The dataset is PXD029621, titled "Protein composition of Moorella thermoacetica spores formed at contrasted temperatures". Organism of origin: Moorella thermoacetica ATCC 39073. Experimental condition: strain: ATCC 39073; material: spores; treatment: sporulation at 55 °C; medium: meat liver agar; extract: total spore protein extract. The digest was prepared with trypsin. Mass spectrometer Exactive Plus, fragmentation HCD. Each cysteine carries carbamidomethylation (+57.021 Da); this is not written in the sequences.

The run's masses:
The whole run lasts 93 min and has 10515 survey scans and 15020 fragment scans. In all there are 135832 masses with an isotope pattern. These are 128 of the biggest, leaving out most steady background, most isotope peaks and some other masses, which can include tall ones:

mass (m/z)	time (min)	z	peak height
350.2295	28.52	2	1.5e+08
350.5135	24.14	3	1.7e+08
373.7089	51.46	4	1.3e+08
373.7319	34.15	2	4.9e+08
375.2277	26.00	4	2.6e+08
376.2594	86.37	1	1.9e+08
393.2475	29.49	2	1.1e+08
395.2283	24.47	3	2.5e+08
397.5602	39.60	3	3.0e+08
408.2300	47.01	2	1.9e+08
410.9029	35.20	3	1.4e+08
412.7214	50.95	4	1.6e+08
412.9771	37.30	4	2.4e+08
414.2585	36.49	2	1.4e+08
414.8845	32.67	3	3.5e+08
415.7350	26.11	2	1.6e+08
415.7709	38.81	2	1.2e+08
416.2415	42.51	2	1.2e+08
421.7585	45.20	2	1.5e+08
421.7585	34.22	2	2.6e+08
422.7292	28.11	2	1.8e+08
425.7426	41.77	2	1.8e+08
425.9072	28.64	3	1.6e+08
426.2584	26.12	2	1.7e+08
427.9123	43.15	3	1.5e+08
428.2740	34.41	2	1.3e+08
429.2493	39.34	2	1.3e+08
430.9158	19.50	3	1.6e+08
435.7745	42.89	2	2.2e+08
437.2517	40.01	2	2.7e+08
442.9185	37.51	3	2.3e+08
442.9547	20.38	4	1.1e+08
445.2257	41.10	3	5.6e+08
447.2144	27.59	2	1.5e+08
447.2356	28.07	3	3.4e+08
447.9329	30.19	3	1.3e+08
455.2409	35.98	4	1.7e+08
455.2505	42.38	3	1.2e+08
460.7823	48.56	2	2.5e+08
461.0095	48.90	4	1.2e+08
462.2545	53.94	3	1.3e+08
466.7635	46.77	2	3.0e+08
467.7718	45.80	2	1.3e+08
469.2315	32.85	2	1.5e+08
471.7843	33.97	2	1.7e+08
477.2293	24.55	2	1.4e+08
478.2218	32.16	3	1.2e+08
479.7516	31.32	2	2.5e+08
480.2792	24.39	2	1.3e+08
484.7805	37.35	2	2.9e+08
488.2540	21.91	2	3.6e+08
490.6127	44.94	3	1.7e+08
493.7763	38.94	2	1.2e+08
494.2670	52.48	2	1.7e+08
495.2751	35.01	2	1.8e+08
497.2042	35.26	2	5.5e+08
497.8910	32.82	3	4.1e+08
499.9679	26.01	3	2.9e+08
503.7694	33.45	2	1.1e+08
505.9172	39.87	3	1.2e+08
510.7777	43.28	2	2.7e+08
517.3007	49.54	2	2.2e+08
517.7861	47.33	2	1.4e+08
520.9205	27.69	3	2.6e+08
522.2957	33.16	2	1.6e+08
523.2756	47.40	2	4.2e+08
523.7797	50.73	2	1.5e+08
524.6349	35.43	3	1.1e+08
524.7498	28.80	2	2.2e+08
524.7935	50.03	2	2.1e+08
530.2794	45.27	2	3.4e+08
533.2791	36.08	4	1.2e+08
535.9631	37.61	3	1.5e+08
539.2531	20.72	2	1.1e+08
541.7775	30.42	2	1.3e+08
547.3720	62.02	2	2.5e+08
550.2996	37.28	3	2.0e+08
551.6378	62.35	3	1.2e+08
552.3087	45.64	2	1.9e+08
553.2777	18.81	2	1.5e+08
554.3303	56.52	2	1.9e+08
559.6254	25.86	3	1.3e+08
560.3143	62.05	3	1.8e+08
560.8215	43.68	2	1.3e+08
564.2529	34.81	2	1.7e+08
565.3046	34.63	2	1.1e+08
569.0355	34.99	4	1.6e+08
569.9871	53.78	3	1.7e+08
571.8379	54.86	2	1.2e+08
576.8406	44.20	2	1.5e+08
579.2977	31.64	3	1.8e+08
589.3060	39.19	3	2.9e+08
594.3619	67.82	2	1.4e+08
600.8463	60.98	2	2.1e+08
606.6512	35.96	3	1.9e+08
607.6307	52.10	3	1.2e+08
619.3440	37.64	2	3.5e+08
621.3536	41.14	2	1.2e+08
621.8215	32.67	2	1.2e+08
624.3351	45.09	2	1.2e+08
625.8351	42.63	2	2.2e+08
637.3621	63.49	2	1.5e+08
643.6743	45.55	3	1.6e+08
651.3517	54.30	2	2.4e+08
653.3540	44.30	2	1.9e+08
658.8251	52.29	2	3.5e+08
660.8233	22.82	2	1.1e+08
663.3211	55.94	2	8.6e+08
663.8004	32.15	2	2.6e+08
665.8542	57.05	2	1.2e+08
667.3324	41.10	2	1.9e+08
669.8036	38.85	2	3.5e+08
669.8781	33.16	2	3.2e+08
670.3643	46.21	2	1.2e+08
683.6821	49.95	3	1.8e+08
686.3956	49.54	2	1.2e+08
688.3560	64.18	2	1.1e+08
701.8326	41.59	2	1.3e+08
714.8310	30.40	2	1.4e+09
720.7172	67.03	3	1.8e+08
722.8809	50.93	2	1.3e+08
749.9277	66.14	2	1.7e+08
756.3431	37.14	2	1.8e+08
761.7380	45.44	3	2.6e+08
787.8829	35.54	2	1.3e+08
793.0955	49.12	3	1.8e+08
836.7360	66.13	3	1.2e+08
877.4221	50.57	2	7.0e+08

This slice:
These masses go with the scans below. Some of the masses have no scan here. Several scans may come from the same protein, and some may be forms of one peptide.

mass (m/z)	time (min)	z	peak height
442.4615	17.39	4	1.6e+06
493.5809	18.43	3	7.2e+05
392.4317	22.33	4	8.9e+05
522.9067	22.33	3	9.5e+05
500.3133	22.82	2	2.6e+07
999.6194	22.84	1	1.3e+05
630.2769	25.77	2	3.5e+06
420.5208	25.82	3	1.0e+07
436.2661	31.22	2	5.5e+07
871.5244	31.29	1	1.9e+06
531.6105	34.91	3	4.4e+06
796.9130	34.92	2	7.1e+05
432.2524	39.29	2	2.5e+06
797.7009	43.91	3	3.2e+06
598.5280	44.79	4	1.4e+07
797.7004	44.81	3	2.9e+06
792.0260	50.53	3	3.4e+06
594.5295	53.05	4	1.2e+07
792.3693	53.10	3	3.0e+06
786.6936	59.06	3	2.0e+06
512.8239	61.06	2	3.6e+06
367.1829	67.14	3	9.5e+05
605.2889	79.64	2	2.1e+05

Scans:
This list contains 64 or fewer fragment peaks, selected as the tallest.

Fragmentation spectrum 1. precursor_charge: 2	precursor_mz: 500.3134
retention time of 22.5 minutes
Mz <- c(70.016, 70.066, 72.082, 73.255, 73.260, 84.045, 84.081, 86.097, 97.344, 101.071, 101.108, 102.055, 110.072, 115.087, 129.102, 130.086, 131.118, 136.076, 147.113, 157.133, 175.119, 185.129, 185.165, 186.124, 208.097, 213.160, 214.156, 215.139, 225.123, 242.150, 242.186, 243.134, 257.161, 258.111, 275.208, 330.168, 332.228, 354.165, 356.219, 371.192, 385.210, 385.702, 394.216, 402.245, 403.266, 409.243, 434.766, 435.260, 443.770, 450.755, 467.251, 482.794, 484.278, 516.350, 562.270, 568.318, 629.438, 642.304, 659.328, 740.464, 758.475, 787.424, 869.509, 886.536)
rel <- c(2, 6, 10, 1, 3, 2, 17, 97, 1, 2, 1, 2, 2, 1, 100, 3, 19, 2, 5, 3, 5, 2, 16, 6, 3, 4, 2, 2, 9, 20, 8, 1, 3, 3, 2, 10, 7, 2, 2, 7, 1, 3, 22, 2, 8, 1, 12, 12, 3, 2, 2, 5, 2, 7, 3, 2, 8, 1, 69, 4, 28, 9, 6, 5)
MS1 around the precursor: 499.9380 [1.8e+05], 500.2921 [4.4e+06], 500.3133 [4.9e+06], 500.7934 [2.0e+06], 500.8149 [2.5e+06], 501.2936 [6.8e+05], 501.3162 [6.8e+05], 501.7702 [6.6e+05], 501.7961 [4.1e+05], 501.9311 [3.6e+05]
Candidates:
1) IQEILAGKK, 99%
Peak assignments:
imm E-H2O	84.05
imm K-NH3	84.08
imm L/I	86.10
imm Q	101.07
imm K	101.11
imm E	102.06
y(1)-H2O	129.10
y(1)-NH3	130.09
y(1)	147.11
int(LA-CO)	157.13
int(LA)	185.13
int(GK)	186.12
a(2)	214.16
int(EI-CO)	215.14
b(2)-NH3	225.12
b(2)	242.15
int(EI)	243.13
int(AGK)	257.16
int(QE)	258.11
y(2)	275.21
y(3)	332.23
b(3)-NH3	354.17
int(EIL)	356.22
b(3)	371.19
y(4)	403.27
y(8)-H2O++	434.77
y(8)-NH3++	435.26
y(8)++	443.77
b(4)-NH3	467.25
b(4)	484.28
y(5)	516.35
y(6)	629.44
y(7)-H2O	740.46
y(7)	758.48
y(8)-NH3	869.51
y(8)	886.54

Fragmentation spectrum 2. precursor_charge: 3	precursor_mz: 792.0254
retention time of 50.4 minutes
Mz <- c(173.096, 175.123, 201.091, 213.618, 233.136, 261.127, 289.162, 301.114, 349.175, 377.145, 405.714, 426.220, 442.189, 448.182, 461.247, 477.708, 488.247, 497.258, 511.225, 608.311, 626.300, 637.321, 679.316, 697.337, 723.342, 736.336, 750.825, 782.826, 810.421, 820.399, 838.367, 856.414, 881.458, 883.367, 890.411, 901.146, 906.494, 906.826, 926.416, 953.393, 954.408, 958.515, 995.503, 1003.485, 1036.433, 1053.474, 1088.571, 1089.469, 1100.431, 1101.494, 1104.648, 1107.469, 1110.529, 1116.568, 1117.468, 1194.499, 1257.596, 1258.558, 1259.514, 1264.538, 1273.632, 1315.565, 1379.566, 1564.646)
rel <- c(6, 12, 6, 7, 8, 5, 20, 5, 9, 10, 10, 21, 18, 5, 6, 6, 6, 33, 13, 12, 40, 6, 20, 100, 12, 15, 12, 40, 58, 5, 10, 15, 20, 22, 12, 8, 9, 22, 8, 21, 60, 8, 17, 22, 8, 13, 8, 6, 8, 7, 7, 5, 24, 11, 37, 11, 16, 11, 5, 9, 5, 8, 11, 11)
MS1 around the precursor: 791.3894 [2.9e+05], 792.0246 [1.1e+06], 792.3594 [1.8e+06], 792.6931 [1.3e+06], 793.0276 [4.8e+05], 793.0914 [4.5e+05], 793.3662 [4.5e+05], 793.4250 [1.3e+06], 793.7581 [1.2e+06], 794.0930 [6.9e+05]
Candidates:
1) [Gln->pyro-Glu]-QENRPAGM[Oxidation]AYFDNALAEAHGGR, 99%
Peak assignments:
y(3)	289.16
int(DNA)	301.11
y(7)++	349.18
int(FDN)	377.15
y(8)++	405.71
y(4)	426.22
b(8)++	442.19
int(FDNA)	448.18
b(9)++	477.71
y(5)	497.26
b(4)	511.23
y(6)	626.30
b(6)	679.32
y(7)	697.34
b(7)	736.34
b(14)++	782.83
y(8)	810.42
y(9)	881.46
b(8)	883.37
b(9)-CH4SO	890.41
a(9)	926.42
b(9)	954.41
y(10)	995.50
b(10)-CH4SO	1053.47
y(11)	1110.53
b(10)	1117.47
y(12)	1257.60
b(11)	1264.54
b(12)-CH4SO	1315.57
b(12)	1379.57
b(14)	1564.65

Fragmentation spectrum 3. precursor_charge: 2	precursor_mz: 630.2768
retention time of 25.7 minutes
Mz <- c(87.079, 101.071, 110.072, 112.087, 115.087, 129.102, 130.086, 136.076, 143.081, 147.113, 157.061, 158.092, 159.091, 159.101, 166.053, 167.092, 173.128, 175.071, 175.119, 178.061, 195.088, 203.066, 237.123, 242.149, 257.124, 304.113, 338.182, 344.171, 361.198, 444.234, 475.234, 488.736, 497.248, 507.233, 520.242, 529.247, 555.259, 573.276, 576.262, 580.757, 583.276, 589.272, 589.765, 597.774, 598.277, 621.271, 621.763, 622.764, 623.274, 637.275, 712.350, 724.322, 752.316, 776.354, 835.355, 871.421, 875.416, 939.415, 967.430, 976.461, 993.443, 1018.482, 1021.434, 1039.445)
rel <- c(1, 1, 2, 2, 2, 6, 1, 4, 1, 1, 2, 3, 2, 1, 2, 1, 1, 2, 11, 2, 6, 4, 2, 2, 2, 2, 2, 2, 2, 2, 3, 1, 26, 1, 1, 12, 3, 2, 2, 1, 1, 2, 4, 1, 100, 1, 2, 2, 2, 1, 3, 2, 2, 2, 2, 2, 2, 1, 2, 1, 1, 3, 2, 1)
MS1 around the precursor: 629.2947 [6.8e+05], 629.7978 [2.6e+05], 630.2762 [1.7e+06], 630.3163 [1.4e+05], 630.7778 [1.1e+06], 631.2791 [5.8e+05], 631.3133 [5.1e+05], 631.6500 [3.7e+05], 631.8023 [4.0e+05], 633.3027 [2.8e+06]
Candidates:
1) SDTYREM[Oxidation]WR, 99%
Peak assignments:
imm R-NH3	112.09
imm Y	136.08
y(1)-NH3	158.09
imm W	159.09
a(2)	175.07
y(1)	175.12
b(2)	203.07
b(3)	304.11
y(2)-NH3	344.17
y(2)	361.20
y(3)-CH4SO	444.23
y(7)-CH4SO++	497.25
y(7)-H2O++	520.24
y(7)++	529.25
y(4)-CH4SO	573.28
precursor-CH4SO++	598.28
precursor-H2O++	621.27
precursor-NH3++	621.76
b(5)	623.27
y(4)	637.28
a(6)	724.32
b(6)	752.32
y(5)-NH3	776.35
b(7)-CH4SO	835.36
y(6)-NH3	939.42
b(8)-CH4SO	1021.43

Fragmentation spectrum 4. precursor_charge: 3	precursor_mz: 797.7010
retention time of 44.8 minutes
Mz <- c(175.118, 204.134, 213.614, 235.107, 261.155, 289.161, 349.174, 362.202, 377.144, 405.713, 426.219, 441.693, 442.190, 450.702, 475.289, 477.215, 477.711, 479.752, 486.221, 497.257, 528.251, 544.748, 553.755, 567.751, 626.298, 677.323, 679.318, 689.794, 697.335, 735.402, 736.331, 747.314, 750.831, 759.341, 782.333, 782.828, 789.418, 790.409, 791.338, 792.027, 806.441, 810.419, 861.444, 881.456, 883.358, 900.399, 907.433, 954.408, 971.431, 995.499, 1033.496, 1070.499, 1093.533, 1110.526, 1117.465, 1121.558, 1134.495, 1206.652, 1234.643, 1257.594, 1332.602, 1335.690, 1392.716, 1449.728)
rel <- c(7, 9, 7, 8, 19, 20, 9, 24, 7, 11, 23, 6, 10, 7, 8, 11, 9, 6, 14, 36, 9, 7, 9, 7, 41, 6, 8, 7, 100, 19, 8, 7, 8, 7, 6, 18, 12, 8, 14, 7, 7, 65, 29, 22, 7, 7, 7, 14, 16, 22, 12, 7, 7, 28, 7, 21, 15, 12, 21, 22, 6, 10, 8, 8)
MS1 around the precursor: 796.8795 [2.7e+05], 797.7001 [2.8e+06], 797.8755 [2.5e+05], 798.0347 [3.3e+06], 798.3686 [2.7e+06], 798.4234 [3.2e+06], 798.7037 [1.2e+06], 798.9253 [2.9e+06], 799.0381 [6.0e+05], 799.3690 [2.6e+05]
Compared with scan 2, the neutral mass is about 17.03 Da heavier. The peaks in common include scan 2's y(7), y(7)++, y(8), y(8)++, y(9), y(10), y(11) and y(12). Shifted by that mass, divided by the ion's charge: scan 2's b(4) to 528.25, b(8) to 900.40, b(8)++ to 450.70, b(9) to 971.43, b(9)++ to 486.22.
Candidates:
1) QENRPAGM[Oxidation]AYFDNALAEAHGGR, 99%
Peak assignments:
y(1)	175.12
y(4)++	213.61
int(AY)	235.11
y(3)	289.16
y(7)++	349.17
int(FDN)	377.14
y(8)++	405.71
y(4)	426.22
b(8)-H2O++	441.69
b(8)-NH3++	442.19
b(8)++	450.70
b(9)-H2O++	477.22
b(9)-NH3++	477.71
b(9)++	486.22
y(5)	497.26
b(4)	528.25
b(10)++	567.75
y(6)	626.30
b(6)-NH3	679.32
b(12)-H2O++	689.79
y(7)	697.34
b(7)-NH3	736.33
b(13)-NH3++	747.31
b(14)-H2O++	782.33
b(14)-NH3++	782.83
b(14)++	791.34
precursor-NH3+++	792.03
y(8)	810.42
y(9)	881.46
b(8)	900.40
b(9)-CH4SO	907.43
b(9)-NH3	954.41
b(9)	971.43
y(10)	995.50
b(10)-CH4SO	1070.50
y(11)	1110.53
b(10)-NH3	1117.47
b(10)	1134.50
y(12)	1257.59
Looks chimeric with: VYREEIAPYLTGGK (2+, m/z 798.42): y(2) 204.13, y(3) 261.16, y(4) 362.20, y(5) 475.29, b(5) 677.32, y(7) 735.40, b(6) 790.41, y(8) 806.44, b(7) 861.44, b(9) 1121.56, b(10) 1234.64, b(11) 1335.69, b(12) 1392.72, b(13) 1449.73

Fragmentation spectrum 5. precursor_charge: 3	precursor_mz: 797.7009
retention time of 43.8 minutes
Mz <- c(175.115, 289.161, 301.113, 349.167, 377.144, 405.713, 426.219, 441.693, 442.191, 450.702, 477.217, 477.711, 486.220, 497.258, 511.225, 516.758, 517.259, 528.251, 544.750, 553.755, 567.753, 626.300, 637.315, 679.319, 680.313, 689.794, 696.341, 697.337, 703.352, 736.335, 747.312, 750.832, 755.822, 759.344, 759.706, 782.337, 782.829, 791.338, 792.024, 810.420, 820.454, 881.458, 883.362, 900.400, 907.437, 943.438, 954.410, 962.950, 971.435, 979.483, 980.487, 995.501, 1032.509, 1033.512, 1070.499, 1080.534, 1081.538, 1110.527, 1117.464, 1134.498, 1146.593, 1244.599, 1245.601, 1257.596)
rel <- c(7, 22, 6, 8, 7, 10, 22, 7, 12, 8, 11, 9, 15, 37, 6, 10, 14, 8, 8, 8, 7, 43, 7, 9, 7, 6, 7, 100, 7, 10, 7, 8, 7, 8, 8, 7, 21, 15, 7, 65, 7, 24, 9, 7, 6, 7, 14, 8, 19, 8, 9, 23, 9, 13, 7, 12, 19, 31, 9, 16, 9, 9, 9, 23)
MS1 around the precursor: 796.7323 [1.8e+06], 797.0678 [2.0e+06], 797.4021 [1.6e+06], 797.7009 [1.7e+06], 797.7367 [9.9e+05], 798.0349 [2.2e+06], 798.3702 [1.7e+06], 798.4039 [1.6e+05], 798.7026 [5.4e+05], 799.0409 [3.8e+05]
The same precursor as scan 4. Recurring here: that scan's y(6), y(7), y(8), y(8)++, y(9), y(10), y(11) and y(12).
Candidates:
1) QENRPAGM[Oxidation]AYFDNALAEAHGGR, 99%
Peak assignments:
y(3)	289.16
int(DNA)	301.11
int(FDN)	377.14
y(8)++	405.71
y(4)	426.22
b(8)-H2O++	441.69
b(8)-NH3++	442.19
b(8)++	450.70
b(9)-H2O++	477.22
b(9)-NH3++	477.71
b(9)++	486.22
y(5)	497.26
b(4)-NH3	511.23
b(4)	528.25
b(10)++	567.75
y(6)	626.30
b(6)-NH3	679.32
y(7)-NH3	680.31
b(12)-H2O++	689.79
b(6)	696.34
y(7)	697.34
b(7)-NH3	736.34
b(13)-NH3++	747.31
b(13)++	755.82
b(14)-H2O++	782.34
b(14)-NH3++	782.83
b(14)++	791.34
precursor-NH3+++	792.02
y(8)	810.42
y(9)	881.46
b(8)	900.40
b(9)-CH4SO	907.44
a(9)	943.44
b(9)-NH3	954.41
b(9)	971.44
y(10)	995.50
b(10)-CH4SO	1070.50
y(11)	1110.53
b(10)-NH3	1117.46
b(10)	1134.50
y(12)	1257.60

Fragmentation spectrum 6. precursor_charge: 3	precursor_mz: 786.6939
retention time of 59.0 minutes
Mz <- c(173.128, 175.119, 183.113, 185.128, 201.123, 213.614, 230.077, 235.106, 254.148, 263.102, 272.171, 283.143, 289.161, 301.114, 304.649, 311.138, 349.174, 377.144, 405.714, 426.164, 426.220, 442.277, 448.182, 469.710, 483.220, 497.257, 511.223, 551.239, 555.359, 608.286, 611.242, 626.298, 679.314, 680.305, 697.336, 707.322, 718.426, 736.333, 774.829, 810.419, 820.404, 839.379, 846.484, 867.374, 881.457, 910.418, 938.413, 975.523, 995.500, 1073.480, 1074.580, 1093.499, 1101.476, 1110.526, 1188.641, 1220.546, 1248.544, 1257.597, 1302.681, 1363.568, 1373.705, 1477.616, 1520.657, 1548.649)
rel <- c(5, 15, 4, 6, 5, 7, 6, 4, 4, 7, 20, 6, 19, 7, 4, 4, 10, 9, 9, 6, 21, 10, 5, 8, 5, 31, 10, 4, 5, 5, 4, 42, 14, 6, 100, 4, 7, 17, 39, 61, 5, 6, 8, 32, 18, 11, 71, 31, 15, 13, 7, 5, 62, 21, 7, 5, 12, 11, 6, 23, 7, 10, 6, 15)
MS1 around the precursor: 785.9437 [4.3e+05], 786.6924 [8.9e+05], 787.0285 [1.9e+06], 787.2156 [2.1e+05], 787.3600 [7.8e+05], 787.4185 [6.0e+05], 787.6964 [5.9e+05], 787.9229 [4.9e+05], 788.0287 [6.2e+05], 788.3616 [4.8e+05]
Compared with scan 2, this peptide measures about 15.99 Da lighter. Recurring here: that scan's y(7), y(7)++, y(8), y(8)++, y(9), y(10), y(11) and y(12). Moved by the same mass, divided by the ion's charge: scan 2's b(8) to 867.37, b(9) to 938.41, b(9)++ to 469.71, b(10) to 1101.48, b(11) to 1248.54.
Candidates:
1) [Gln->pyro-Glu]-QENRPAGMAYFDNALAEAHGGR, 99%
Peak assignments:
y(1)	175.12
int(AL)	185.13
y(4)++	213.61
int(DN)	230.08
int(AY)	235.11
int(FD)	263.10
int(YF-CO)	283.14
y(3)	289.16
int(DNA)	301.11
int(YF)	311.14
y(7)++	349.17
int(FDN)	377.14
y(8)++	405.71
int(YFD)	426.16
y(4)	426.22
int(FDNA)	448.18
b(9)++	469.71
y(5)	497.26
b(4)	511.22
b(10)++	551.24
y(6)	626.30
b(6)	679.31
y(7)-NH3	680.31
y(7)	697.34
b(7)	736.33
b(14)++	774.83
y(8)	810.42
a(8)	839.38
b(8)	867.37
y(9)	881.46
a(9)	910.42
b(9)	938.41
y(10)	995.50
a(10)	1073.48
y(11)-NH3	1093.50
b(10)	1101.48
y(11)	1110.53
a(11)	1220.55
b(11)	1248.54
y(12)	1257.60
b(12)	1363.57
b(13)	1477.62
a(14)	1520.66
b(14)	1548.65

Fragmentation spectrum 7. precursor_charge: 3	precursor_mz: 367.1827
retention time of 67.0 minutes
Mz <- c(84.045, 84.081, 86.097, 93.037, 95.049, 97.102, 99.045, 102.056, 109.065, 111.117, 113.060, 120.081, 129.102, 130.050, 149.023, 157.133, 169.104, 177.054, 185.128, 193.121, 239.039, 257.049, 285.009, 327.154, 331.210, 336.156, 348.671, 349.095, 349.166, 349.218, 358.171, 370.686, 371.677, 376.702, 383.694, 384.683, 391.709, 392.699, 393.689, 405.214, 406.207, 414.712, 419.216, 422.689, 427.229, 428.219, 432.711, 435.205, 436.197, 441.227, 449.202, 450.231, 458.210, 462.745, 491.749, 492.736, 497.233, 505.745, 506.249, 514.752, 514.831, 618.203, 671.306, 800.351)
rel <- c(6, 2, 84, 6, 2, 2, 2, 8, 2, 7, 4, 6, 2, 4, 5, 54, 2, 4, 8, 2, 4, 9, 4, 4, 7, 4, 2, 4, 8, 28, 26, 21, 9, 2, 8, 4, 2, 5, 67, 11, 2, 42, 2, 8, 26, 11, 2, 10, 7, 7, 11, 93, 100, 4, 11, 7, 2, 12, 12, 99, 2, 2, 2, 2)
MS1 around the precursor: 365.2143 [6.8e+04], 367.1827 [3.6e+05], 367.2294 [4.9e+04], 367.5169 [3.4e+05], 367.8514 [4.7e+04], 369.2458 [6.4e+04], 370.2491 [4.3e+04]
Candidates: no peptide assigned

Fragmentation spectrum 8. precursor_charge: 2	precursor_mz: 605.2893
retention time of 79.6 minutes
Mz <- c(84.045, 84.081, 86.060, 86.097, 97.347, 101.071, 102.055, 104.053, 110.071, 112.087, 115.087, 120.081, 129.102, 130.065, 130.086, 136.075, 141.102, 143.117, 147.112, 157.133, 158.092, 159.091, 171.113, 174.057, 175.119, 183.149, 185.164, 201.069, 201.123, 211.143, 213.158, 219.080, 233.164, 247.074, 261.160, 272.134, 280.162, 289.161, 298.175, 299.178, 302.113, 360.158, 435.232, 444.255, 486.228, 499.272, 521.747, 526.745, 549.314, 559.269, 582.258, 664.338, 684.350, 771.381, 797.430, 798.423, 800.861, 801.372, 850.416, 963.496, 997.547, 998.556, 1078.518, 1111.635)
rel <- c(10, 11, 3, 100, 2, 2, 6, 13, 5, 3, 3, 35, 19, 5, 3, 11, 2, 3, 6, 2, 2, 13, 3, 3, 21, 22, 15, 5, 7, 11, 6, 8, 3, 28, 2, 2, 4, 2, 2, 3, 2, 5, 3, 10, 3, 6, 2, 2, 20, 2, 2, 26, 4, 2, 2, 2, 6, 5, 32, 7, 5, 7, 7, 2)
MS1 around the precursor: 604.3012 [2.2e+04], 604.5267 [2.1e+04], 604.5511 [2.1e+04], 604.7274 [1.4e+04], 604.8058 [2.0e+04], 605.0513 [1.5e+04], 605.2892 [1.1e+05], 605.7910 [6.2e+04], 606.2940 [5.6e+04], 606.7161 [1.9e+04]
Candidates:
1) MDIWDFINR, 99%
Peak assignments:
imm L/I	86.10
imm M	104.05
imm R-NH3	112.09
imm F	120.08
y(1)-NH3	158.09
imm W	159.09
y(1)	175.12
a(2)	219.08
int(FI-CO)	233.16
b(2)	247.07
int(FI)	261.16
y(2)-NH3	272.13
y(2)	289.16
int(WD)	302.11
b(3)	360.16
y(4)	549.31
y(5)	664.34
y(6)	850.42
y(7)	963.50
y(8)	1078.52

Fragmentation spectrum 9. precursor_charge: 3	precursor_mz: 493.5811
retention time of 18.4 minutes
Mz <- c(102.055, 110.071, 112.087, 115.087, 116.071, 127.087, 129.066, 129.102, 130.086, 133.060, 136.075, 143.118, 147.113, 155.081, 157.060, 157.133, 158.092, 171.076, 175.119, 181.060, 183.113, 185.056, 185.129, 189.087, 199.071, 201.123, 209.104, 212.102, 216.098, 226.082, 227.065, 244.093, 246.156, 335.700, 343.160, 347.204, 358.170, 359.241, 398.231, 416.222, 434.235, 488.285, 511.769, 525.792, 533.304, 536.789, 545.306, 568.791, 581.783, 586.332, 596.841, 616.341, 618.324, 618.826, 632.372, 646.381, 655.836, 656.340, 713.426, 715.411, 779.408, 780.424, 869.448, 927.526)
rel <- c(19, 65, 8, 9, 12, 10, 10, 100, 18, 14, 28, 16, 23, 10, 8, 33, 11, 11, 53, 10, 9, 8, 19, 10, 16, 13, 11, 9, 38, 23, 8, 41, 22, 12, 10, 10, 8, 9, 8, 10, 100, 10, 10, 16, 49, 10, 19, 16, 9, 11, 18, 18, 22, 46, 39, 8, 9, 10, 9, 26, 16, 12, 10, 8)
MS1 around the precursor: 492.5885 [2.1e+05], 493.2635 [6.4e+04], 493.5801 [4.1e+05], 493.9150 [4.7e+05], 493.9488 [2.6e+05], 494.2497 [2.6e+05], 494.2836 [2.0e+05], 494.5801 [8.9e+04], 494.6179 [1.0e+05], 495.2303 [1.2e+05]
Candidates:
1) NEVNDKM[Oxidation]VVSTAR, 99%
Peak assignments:
imm E	102.06
imm R-NH3	112.09
y(1)-NH3	158.09
y(1)	175.12
a(2)	216.10
b(2)-H2O	226.08
b(2)-NH3	227.07
b(2)	244.09
y(2)	246.16
b(3)	343.16
y(3)	347.20
int(NDK)	358.17
y(4)-H2O	416.22
y(4)	434.24
y(9)++	511.77
y(5)	533.30
y(10)-CH4SO++	536.79
y(10)++	568.79
y(11)++	618.32
y(6)	632.37
y(7)-CH4SO	715.41
y(7)	779.41

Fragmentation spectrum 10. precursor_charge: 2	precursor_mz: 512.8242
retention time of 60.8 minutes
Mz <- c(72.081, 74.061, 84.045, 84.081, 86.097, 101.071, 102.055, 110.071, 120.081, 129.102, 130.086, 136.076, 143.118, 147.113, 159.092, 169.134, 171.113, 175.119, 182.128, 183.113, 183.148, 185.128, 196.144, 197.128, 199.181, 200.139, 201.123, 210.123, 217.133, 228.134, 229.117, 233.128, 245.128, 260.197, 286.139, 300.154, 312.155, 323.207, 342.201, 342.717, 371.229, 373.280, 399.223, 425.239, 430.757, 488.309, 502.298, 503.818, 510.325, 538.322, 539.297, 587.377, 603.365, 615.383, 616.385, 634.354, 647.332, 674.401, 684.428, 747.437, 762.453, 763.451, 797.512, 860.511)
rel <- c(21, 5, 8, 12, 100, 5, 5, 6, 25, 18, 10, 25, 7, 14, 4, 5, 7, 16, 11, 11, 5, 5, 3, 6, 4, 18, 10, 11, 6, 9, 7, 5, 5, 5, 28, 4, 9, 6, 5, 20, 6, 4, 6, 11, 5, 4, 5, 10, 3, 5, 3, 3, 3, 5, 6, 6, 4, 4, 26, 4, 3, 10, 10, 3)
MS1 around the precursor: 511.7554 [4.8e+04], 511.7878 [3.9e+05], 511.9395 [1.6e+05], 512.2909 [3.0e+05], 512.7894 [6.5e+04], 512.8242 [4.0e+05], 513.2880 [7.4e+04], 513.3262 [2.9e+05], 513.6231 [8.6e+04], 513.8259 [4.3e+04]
Candidates:
1) QVLPVDLLK, 99%
Peak assignments:
imm V	72.08
imm Q-NH3	84.05
imm K-NH3	84.08
imm L/I	86.10
a(1)	101.07
y(1)-H2O	129.10
y(1)-NH3	130.09
y(1)	147.11
int(PV-CO)	169.13
int(PV)	197.13
a(2)	200.14
int(DL-CO)	201.12
b(2)-H2O	210.12
b(2)	228.13
int(DL)	229.12
y(2)	260.20
int(PVD)	312.16
b(3)-H2O	323.21
int(DLL)	342.20
y(6)++	342.72
y(3)	373.28
int(LPVD)	425.24
y(4)	488.31
precursor-H2O++	503.82
int(PVDLL)	538.32
y(5)	587.38
b(6)-H2O	634.35
y(6)	684.43
b(7)-H2O	747.44
y(7)	797.51

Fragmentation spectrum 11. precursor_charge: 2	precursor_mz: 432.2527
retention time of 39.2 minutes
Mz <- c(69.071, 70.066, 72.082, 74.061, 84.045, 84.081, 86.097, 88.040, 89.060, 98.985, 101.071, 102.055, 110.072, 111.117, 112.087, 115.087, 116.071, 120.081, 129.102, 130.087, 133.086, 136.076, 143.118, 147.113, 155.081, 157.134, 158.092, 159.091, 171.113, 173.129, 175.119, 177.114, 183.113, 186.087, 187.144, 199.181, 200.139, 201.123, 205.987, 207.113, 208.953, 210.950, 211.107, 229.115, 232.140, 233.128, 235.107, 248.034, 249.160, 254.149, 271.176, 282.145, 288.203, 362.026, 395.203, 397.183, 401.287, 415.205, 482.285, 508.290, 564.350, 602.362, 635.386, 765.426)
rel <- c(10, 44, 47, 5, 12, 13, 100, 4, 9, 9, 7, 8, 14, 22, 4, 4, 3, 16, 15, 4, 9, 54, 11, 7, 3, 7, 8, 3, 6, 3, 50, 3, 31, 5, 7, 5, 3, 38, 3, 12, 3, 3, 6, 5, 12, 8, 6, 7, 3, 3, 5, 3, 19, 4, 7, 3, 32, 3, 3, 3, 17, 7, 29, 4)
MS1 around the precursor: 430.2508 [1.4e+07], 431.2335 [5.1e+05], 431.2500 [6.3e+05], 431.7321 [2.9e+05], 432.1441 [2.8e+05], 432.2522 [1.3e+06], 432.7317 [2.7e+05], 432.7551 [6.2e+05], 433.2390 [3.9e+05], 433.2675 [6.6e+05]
Candidates:
1) EVAYIIR, 95%
2) EVAYLLR, 5%
I/L variants: identical fragment masses.
Peak assignments (top candidate):
imm V	72.08
imm E-H2O	84.05
imm L/I	86.10
a(1)	102.06
imm R-NH3	112.09
imm Y	136.08
int(VA-CO)	143.12
y(1)-NH3	158.09
int(VA)	171.11
y(1)	175.12
a(2)	201.12
int(AY-CO)	207.11
b(2)-H2O	211.11
b(2)	229.12
int(AY)	235.11
y(2)-NH3	271.18
b(3)-H2O	282.15
y(2)	288.20
y(3)	401.29
y(4)	564.35
y(5)	635.39

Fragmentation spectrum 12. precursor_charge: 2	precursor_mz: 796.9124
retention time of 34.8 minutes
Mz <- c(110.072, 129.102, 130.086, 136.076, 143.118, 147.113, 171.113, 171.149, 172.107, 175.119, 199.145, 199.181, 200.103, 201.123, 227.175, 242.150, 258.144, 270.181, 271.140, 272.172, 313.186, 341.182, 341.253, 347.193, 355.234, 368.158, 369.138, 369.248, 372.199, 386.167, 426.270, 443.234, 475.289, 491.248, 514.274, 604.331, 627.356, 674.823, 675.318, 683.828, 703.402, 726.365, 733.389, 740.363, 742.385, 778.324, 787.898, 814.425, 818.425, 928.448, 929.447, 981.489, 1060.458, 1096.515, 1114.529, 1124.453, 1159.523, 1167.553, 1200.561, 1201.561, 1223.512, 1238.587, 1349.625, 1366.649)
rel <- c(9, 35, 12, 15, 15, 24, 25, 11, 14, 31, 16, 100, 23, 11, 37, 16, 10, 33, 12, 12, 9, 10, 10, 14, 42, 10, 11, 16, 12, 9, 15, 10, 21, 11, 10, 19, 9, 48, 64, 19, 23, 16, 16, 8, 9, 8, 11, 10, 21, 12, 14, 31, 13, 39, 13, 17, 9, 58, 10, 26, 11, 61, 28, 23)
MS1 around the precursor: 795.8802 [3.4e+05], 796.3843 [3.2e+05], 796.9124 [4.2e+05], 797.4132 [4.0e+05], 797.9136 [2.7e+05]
Candidates:
1) LIQAADYDVEKAEK, 99%
Peak assignments:
y(1)-H2O	129.10
y(1)-NH3	130.09
imm Y	136.08
y(1)	147.11
int(QA-CO)	172.11
a(2)	199.18
int(QA)	200.10
b(2)	227.18
int(IQ)	242.15
y(2)-H2O	258.14
int(QAA)	271.14
int(IQA)	313.19
y(3)	347.19
b(3)	355.23
int(QAAD)	386.17
b(4)	426.27
y(4)	475.29
y(8)++	491.25
y(5)	604.33
y(12)-H2O++	674.82
y(12)-NH3++	675.32
y(12)++	683.83
y(6)	703.40
y(13)++	740.36
y(7)	818.43
y(8)	981.49
y(9)	1096.52
y(10)	1167.55
y(11)	1238.59
y(12)-NH3	1349.63
y(12)	1366.65

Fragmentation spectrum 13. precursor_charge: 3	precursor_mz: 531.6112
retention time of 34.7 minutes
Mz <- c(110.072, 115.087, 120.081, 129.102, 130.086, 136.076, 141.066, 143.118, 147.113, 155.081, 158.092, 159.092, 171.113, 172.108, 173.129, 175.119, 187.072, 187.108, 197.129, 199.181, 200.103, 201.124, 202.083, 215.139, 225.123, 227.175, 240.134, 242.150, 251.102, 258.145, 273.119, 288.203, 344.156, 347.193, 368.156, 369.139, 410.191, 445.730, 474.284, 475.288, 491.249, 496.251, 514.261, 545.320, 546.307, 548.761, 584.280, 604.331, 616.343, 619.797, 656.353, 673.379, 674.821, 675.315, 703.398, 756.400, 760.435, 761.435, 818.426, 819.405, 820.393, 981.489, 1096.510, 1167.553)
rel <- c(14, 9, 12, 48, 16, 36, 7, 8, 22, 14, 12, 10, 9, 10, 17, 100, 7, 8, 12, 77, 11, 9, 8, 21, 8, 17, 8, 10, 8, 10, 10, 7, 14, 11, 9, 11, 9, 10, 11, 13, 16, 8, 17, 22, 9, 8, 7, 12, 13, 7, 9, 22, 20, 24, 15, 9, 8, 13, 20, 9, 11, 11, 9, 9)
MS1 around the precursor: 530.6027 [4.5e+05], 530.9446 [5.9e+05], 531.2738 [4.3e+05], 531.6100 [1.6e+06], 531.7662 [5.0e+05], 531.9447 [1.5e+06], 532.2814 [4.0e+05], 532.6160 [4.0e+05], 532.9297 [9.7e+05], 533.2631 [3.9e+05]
The same neutral mass as scan 12, in a different charge state and at about the same time. The peaks in common include that scan's y(4), y(5), y(6), y(7), y(8), y(8)++, y(9) and y(10).
Candidates:
1) LIQAADYDVEKAEK, 99%
Peak assignments:
y(1)-H2O	129.10
y(1)-NH3	130.09
imm Y	136.08
y(1)	147.11
a(2)	199.18
b(2)	227.18
y(2)-H2O	258.15
y(3)	347.19
y(4)	475.29
y(8)++	491.25
y(9)++	548.76
y(10)++	584.28
y(5)	604.33
y(11)++	619.80
y(12)-H2O++	674.82
y(12)-NH3++	675.32
y(6)	703.40
y(7)	818.43
y(8)	981.49
y(9)	1096.51
y(10)	1167.55

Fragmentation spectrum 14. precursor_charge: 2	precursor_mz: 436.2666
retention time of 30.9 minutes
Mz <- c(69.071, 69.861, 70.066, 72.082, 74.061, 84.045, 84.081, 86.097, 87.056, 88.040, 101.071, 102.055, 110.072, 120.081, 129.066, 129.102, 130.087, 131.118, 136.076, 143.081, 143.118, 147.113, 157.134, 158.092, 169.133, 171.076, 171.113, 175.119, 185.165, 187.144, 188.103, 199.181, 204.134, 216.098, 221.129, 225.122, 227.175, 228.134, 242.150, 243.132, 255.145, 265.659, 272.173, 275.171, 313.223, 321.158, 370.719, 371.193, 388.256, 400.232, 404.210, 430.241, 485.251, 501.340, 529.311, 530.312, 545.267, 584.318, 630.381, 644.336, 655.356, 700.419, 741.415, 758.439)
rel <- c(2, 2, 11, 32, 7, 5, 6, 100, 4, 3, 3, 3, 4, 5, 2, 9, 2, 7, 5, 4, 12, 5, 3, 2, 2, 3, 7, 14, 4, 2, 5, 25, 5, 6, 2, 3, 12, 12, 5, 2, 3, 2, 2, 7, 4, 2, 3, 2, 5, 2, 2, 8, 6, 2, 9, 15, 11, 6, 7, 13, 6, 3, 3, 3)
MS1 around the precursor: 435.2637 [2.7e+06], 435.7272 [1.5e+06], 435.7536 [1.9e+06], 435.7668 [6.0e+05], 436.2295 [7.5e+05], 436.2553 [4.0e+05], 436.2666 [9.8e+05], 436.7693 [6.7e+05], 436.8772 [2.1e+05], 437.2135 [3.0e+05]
Against scan 1, this peptide measures about 128.09 Da lighter. The peaks in common include scan 1's b(2), b(3) and y(1). Moved by the same mass: scan 1's y(3) to 204.13 (y(2) here), y(4) to 275.17 (y(3) here), y(5) to 388.26 (y(4) here), y(6) to 501.34 (y(5) here), y(7) to 630.38 (y(6) here).
Candidates:
1) IQEILAGK, 99%
Peak assignments:
imm E-H2O	84.05
imm K-NH3	84.08
imm L/I	86.10
imm Q	101.07
imm E	102.06
y(1)-H2O	129.10
y(1)-NH3	130.09
y(1)	147.11
y(2)	204.13
b(2)-NH3	225.12
b(2)	242.15
y(3)	275.17
y(7)-H2O++	370.72
b(3)	371.19
y(4)	388.26
y(5)	501.34
y(6)	630.38
y(7)-NH3	741.42
y(7)	758.44

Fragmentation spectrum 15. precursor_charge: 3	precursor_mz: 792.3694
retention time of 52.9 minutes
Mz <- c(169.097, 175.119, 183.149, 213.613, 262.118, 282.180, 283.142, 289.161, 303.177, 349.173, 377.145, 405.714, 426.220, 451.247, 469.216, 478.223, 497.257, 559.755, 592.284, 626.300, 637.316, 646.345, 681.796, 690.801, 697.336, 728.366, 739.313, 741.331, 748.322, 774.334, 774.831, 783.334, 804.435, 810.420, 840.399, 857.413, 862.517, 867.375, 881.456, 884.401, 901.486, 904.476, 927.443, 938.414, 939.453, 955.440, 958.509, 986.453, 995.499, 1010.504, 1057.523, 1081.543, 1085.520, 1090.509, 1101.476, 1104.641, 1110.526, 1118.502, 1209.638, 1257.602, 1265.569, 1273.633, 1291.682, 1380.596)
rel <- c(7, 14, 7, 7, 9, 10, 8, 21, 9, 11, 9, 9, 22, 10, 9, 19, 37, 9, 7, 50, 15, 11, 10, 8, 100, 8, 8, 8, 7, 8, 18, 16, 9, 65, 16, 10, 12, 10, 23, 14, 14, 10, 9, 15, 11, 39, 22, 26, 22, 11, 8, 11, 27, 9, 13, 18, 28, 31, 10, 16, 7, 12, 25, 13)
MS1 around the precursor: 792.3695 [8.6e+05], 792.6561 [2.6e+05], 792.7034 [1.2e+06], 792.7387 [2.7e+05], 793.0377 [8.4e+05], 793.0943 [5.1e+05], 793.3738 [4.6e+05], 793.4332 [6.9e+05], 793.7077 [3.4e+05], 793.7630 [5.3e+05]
Relative to scan 5, this peptide measures about 15.99 Da lighter. Shared peaks include that scan's y(6), y(7), y(8), y(8)++, y(9), y(10), y(11) and y(12). Moved by the same mass, divided by the ion's charge: scan 5's b(8) to 884.40, b(9) to 955.44, b(9)++ to 478.22, b(10) to 1118.50, b(10)++ to 559.76.
Candidates:
1) QENRPAGMAYFDNALAEAHGGR, 99%
Peak assignments:
int(PA)	169.10
y(1)	175.12
y(4)++	213.61
y(3)	289.16
y(7)++	349.17
int(FDN)	377.15
y(8)++	405.71
y(4)	426.22
b(9)-H2O++	469.22
b(9)++	478.22
y(5)	497.26
b(10)++	559.76
y(6)	626.30
b(12)-H2O++	681.80
b(12)++	690.80
y(7)	697.34
b(13)-NH3++	739.31
b(14)-H2O++	774.33
b(14)-NH3++	774.83
b(14)++	783.33
y(8)	810.42
b(8)-NH3	867.38
y(9)	881.46
b(8)	884.40
a(9)	927.44
b(9)-NH3	938.41
b(9)	955.44
y(10)	995.50
a(10)	1090.51
b(10)-NH3	1101.48
y(11)	1110.53
b(10)	1118.50
y(12)	1257.60
b(11)	1265.57
b(12)	1380.60
Looks chimeric with: KPQIIGPQIEPAM[Oxidation]GPPLQYQR (3+, m/z 793.10): y(2) 303.18, y(6) 804.44, b(8) 862.52, y(7) 901.49, y(8) 958.51, b(10) 1104.64, y(11) 1273.63

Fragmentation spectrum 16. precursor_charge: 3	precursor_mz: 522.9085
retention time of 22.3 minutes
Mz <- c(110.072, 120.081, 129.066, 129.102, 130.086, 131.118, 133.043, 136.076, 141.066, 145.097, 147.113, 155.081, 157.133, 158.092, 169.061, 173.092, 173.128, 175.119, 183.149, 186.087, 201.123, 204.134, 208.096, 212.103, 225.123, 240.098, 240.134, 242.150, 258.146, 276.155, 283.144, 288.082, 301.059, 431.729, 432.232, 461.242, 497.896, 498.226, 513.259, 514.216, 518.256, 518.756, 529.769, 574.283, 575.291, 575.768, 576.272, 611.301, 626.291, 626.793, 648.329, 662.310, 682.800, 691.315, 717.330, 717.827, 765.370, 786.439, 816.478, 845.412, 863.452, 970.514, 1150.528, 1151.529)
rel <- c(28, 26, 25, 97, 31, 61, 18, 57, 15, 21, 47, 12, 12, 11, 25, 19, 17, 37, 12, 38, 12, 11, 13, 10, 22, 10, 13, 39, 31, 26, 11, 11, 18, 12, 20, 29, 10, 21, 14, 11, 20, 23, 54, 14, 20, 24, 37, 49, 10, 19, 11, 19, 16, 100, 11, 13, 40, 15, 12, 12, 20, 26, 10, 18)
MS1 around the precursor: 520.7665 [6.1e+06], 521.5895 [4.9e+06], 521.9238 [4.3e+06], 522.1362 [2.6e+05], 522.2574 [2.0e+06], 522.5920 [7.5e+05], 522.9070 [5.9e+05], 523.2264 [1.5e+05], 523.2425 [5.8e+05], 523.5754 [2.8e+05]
Candidates:
1) GQCYHRPYLGCR, 99%
Peak assignments:
imm H	110.07
imm C(cam)	133.04
imm Y	136.08
a(2)	158.09
b(2)-NH3	169.06
y(1)	175.12
b(2)	186.09
y(7)++	461.24
y(8)++	529.77
y(9)++	611.30
y(10)-NH3++	682.80
y(10)++	691.32
y(6)	765.37

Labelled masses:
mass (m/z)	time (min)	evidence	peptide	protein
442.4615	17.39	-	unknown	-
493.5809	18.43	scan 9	NEVNDKM[Oxidation]VVSTAR	pre-crRNA processing endonuclease (Q2RL62)
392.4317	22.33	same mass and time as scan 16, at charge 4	GQCYHRPYLGCR	pre-crRNA processing endonuclease (Q2RL62)
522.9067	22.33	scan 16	GQCYHRPYLGCR	pre-crRNA processing endonuclease (Q2RL62)
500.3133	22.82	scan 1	IQEILAGKK	2-hydroxyglutaryl-CoA dehydratase, D-component (Q2RIK8)
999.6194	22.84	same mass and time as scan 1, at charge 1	IQEILAGKK	2-hydroxyglutaryl-CoA dehydratase, D-component (Q2RIK8)
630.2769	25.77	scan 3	SDTYREM[Oxidation]WR	2-hydroxyglutaryl-CoA dehydratase, D-component (Q2RIK8)
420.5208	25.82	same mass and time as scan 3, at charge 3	SDTYREM[Oxidation]WR	2-hydroxyglutaryl-CoA dehydratase, D-component (Q2RIK8)
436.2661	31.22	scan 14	IQEILAGK	2-hydroxyglutaryl-CoA dehydratase, D-component (Q2RIK8)
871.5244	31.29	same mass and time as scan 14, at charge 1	IQEILAGK	2-hydroxyglutaryl-CoA dehydratase, D-component (Q2RIK8)
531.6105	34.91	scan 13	LIQAADYDVEKAEK	clpX
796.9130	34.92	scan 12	LIQAADYDVEKAEK	clpX
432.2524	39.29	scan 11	EVAYIIR	pre-crRNA processing endonuclease (Q2RL62)
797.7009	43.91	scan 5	QENRPAGM[Oxidation]AYFDNALAEAHGGR	2-hydroxyglutaryl-CoA dehydratase, D-component (Q2RIK8)
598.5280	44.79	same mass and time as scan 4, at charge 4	QENRPAGM[Oxidation]AYFDNALAEAHGGR	2-hydroxyglutaryl-CoA dehydratase, D-component (Q2RIK8)
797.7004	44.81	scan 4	QENRPAGM[Oxidation]AYFDNALAEAHGGR	2-hydroxyglutaryl-CoA dehydratase, D-component (Q2RIK8)
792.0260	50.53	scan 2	[Gln->pyro-Glu]-QENRPAGM[Oxidation]AYFDNALAEAHGGR	2-hydroxyglutaryl-CoA dehydratase, D-component (Q2RIK8)
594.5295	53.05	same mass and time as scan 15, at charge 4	QENRPAGMAYFDNALAEAHGGR	2-hydroxyglutaryl-CoA dehydratase, D-component (Q2RIK8)
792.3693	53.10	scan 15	QENRPAGMAYFDNALAEAHGGR	2-hydroxyglutaryl-CoA dehydratase, D-component (Q2RIK8)
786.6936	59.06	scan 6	[Gln->pyro-Glu]-QENRPAGMAYFDNALAEAHGGR	2-hydroxyglutaryl-CoA dehydratase, D-component (Q2RIK8)
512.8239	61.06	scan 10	QVLPVDLLK	clpX
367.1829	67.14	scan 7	unknown	-
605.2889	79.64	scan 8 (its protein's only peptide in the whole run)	MDIWDFINR	Heterodisulfide reductase subunit A-like protein (Q2RGD0) (rests on one peptide)

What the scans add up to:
- Scans 1, 2, 3, 4, 5, 6, 14 and 15: 4 peptides of 2-hydroxyglutaryl-CoA dehydratase, D-component (Moth_1418, Q2RIK8). These scans cover residues 13-21 and 48-78 of its 436 residues.
- Scans 9, 11 and 16: 3 peptides of pre-crRNA processing endonuclease (Moth_0497, Q2RL62). These scans cover residues 84-96, 123-129 and 157-168 of its 233 residues.
- Scans 10, 12 and 13: 2 peptides of ATP-dependent Clp protease ATP-binding subunit ClpX (clpX, Q2RL30). These scans cover residues 162-175 and 284-292 of its 419 residues.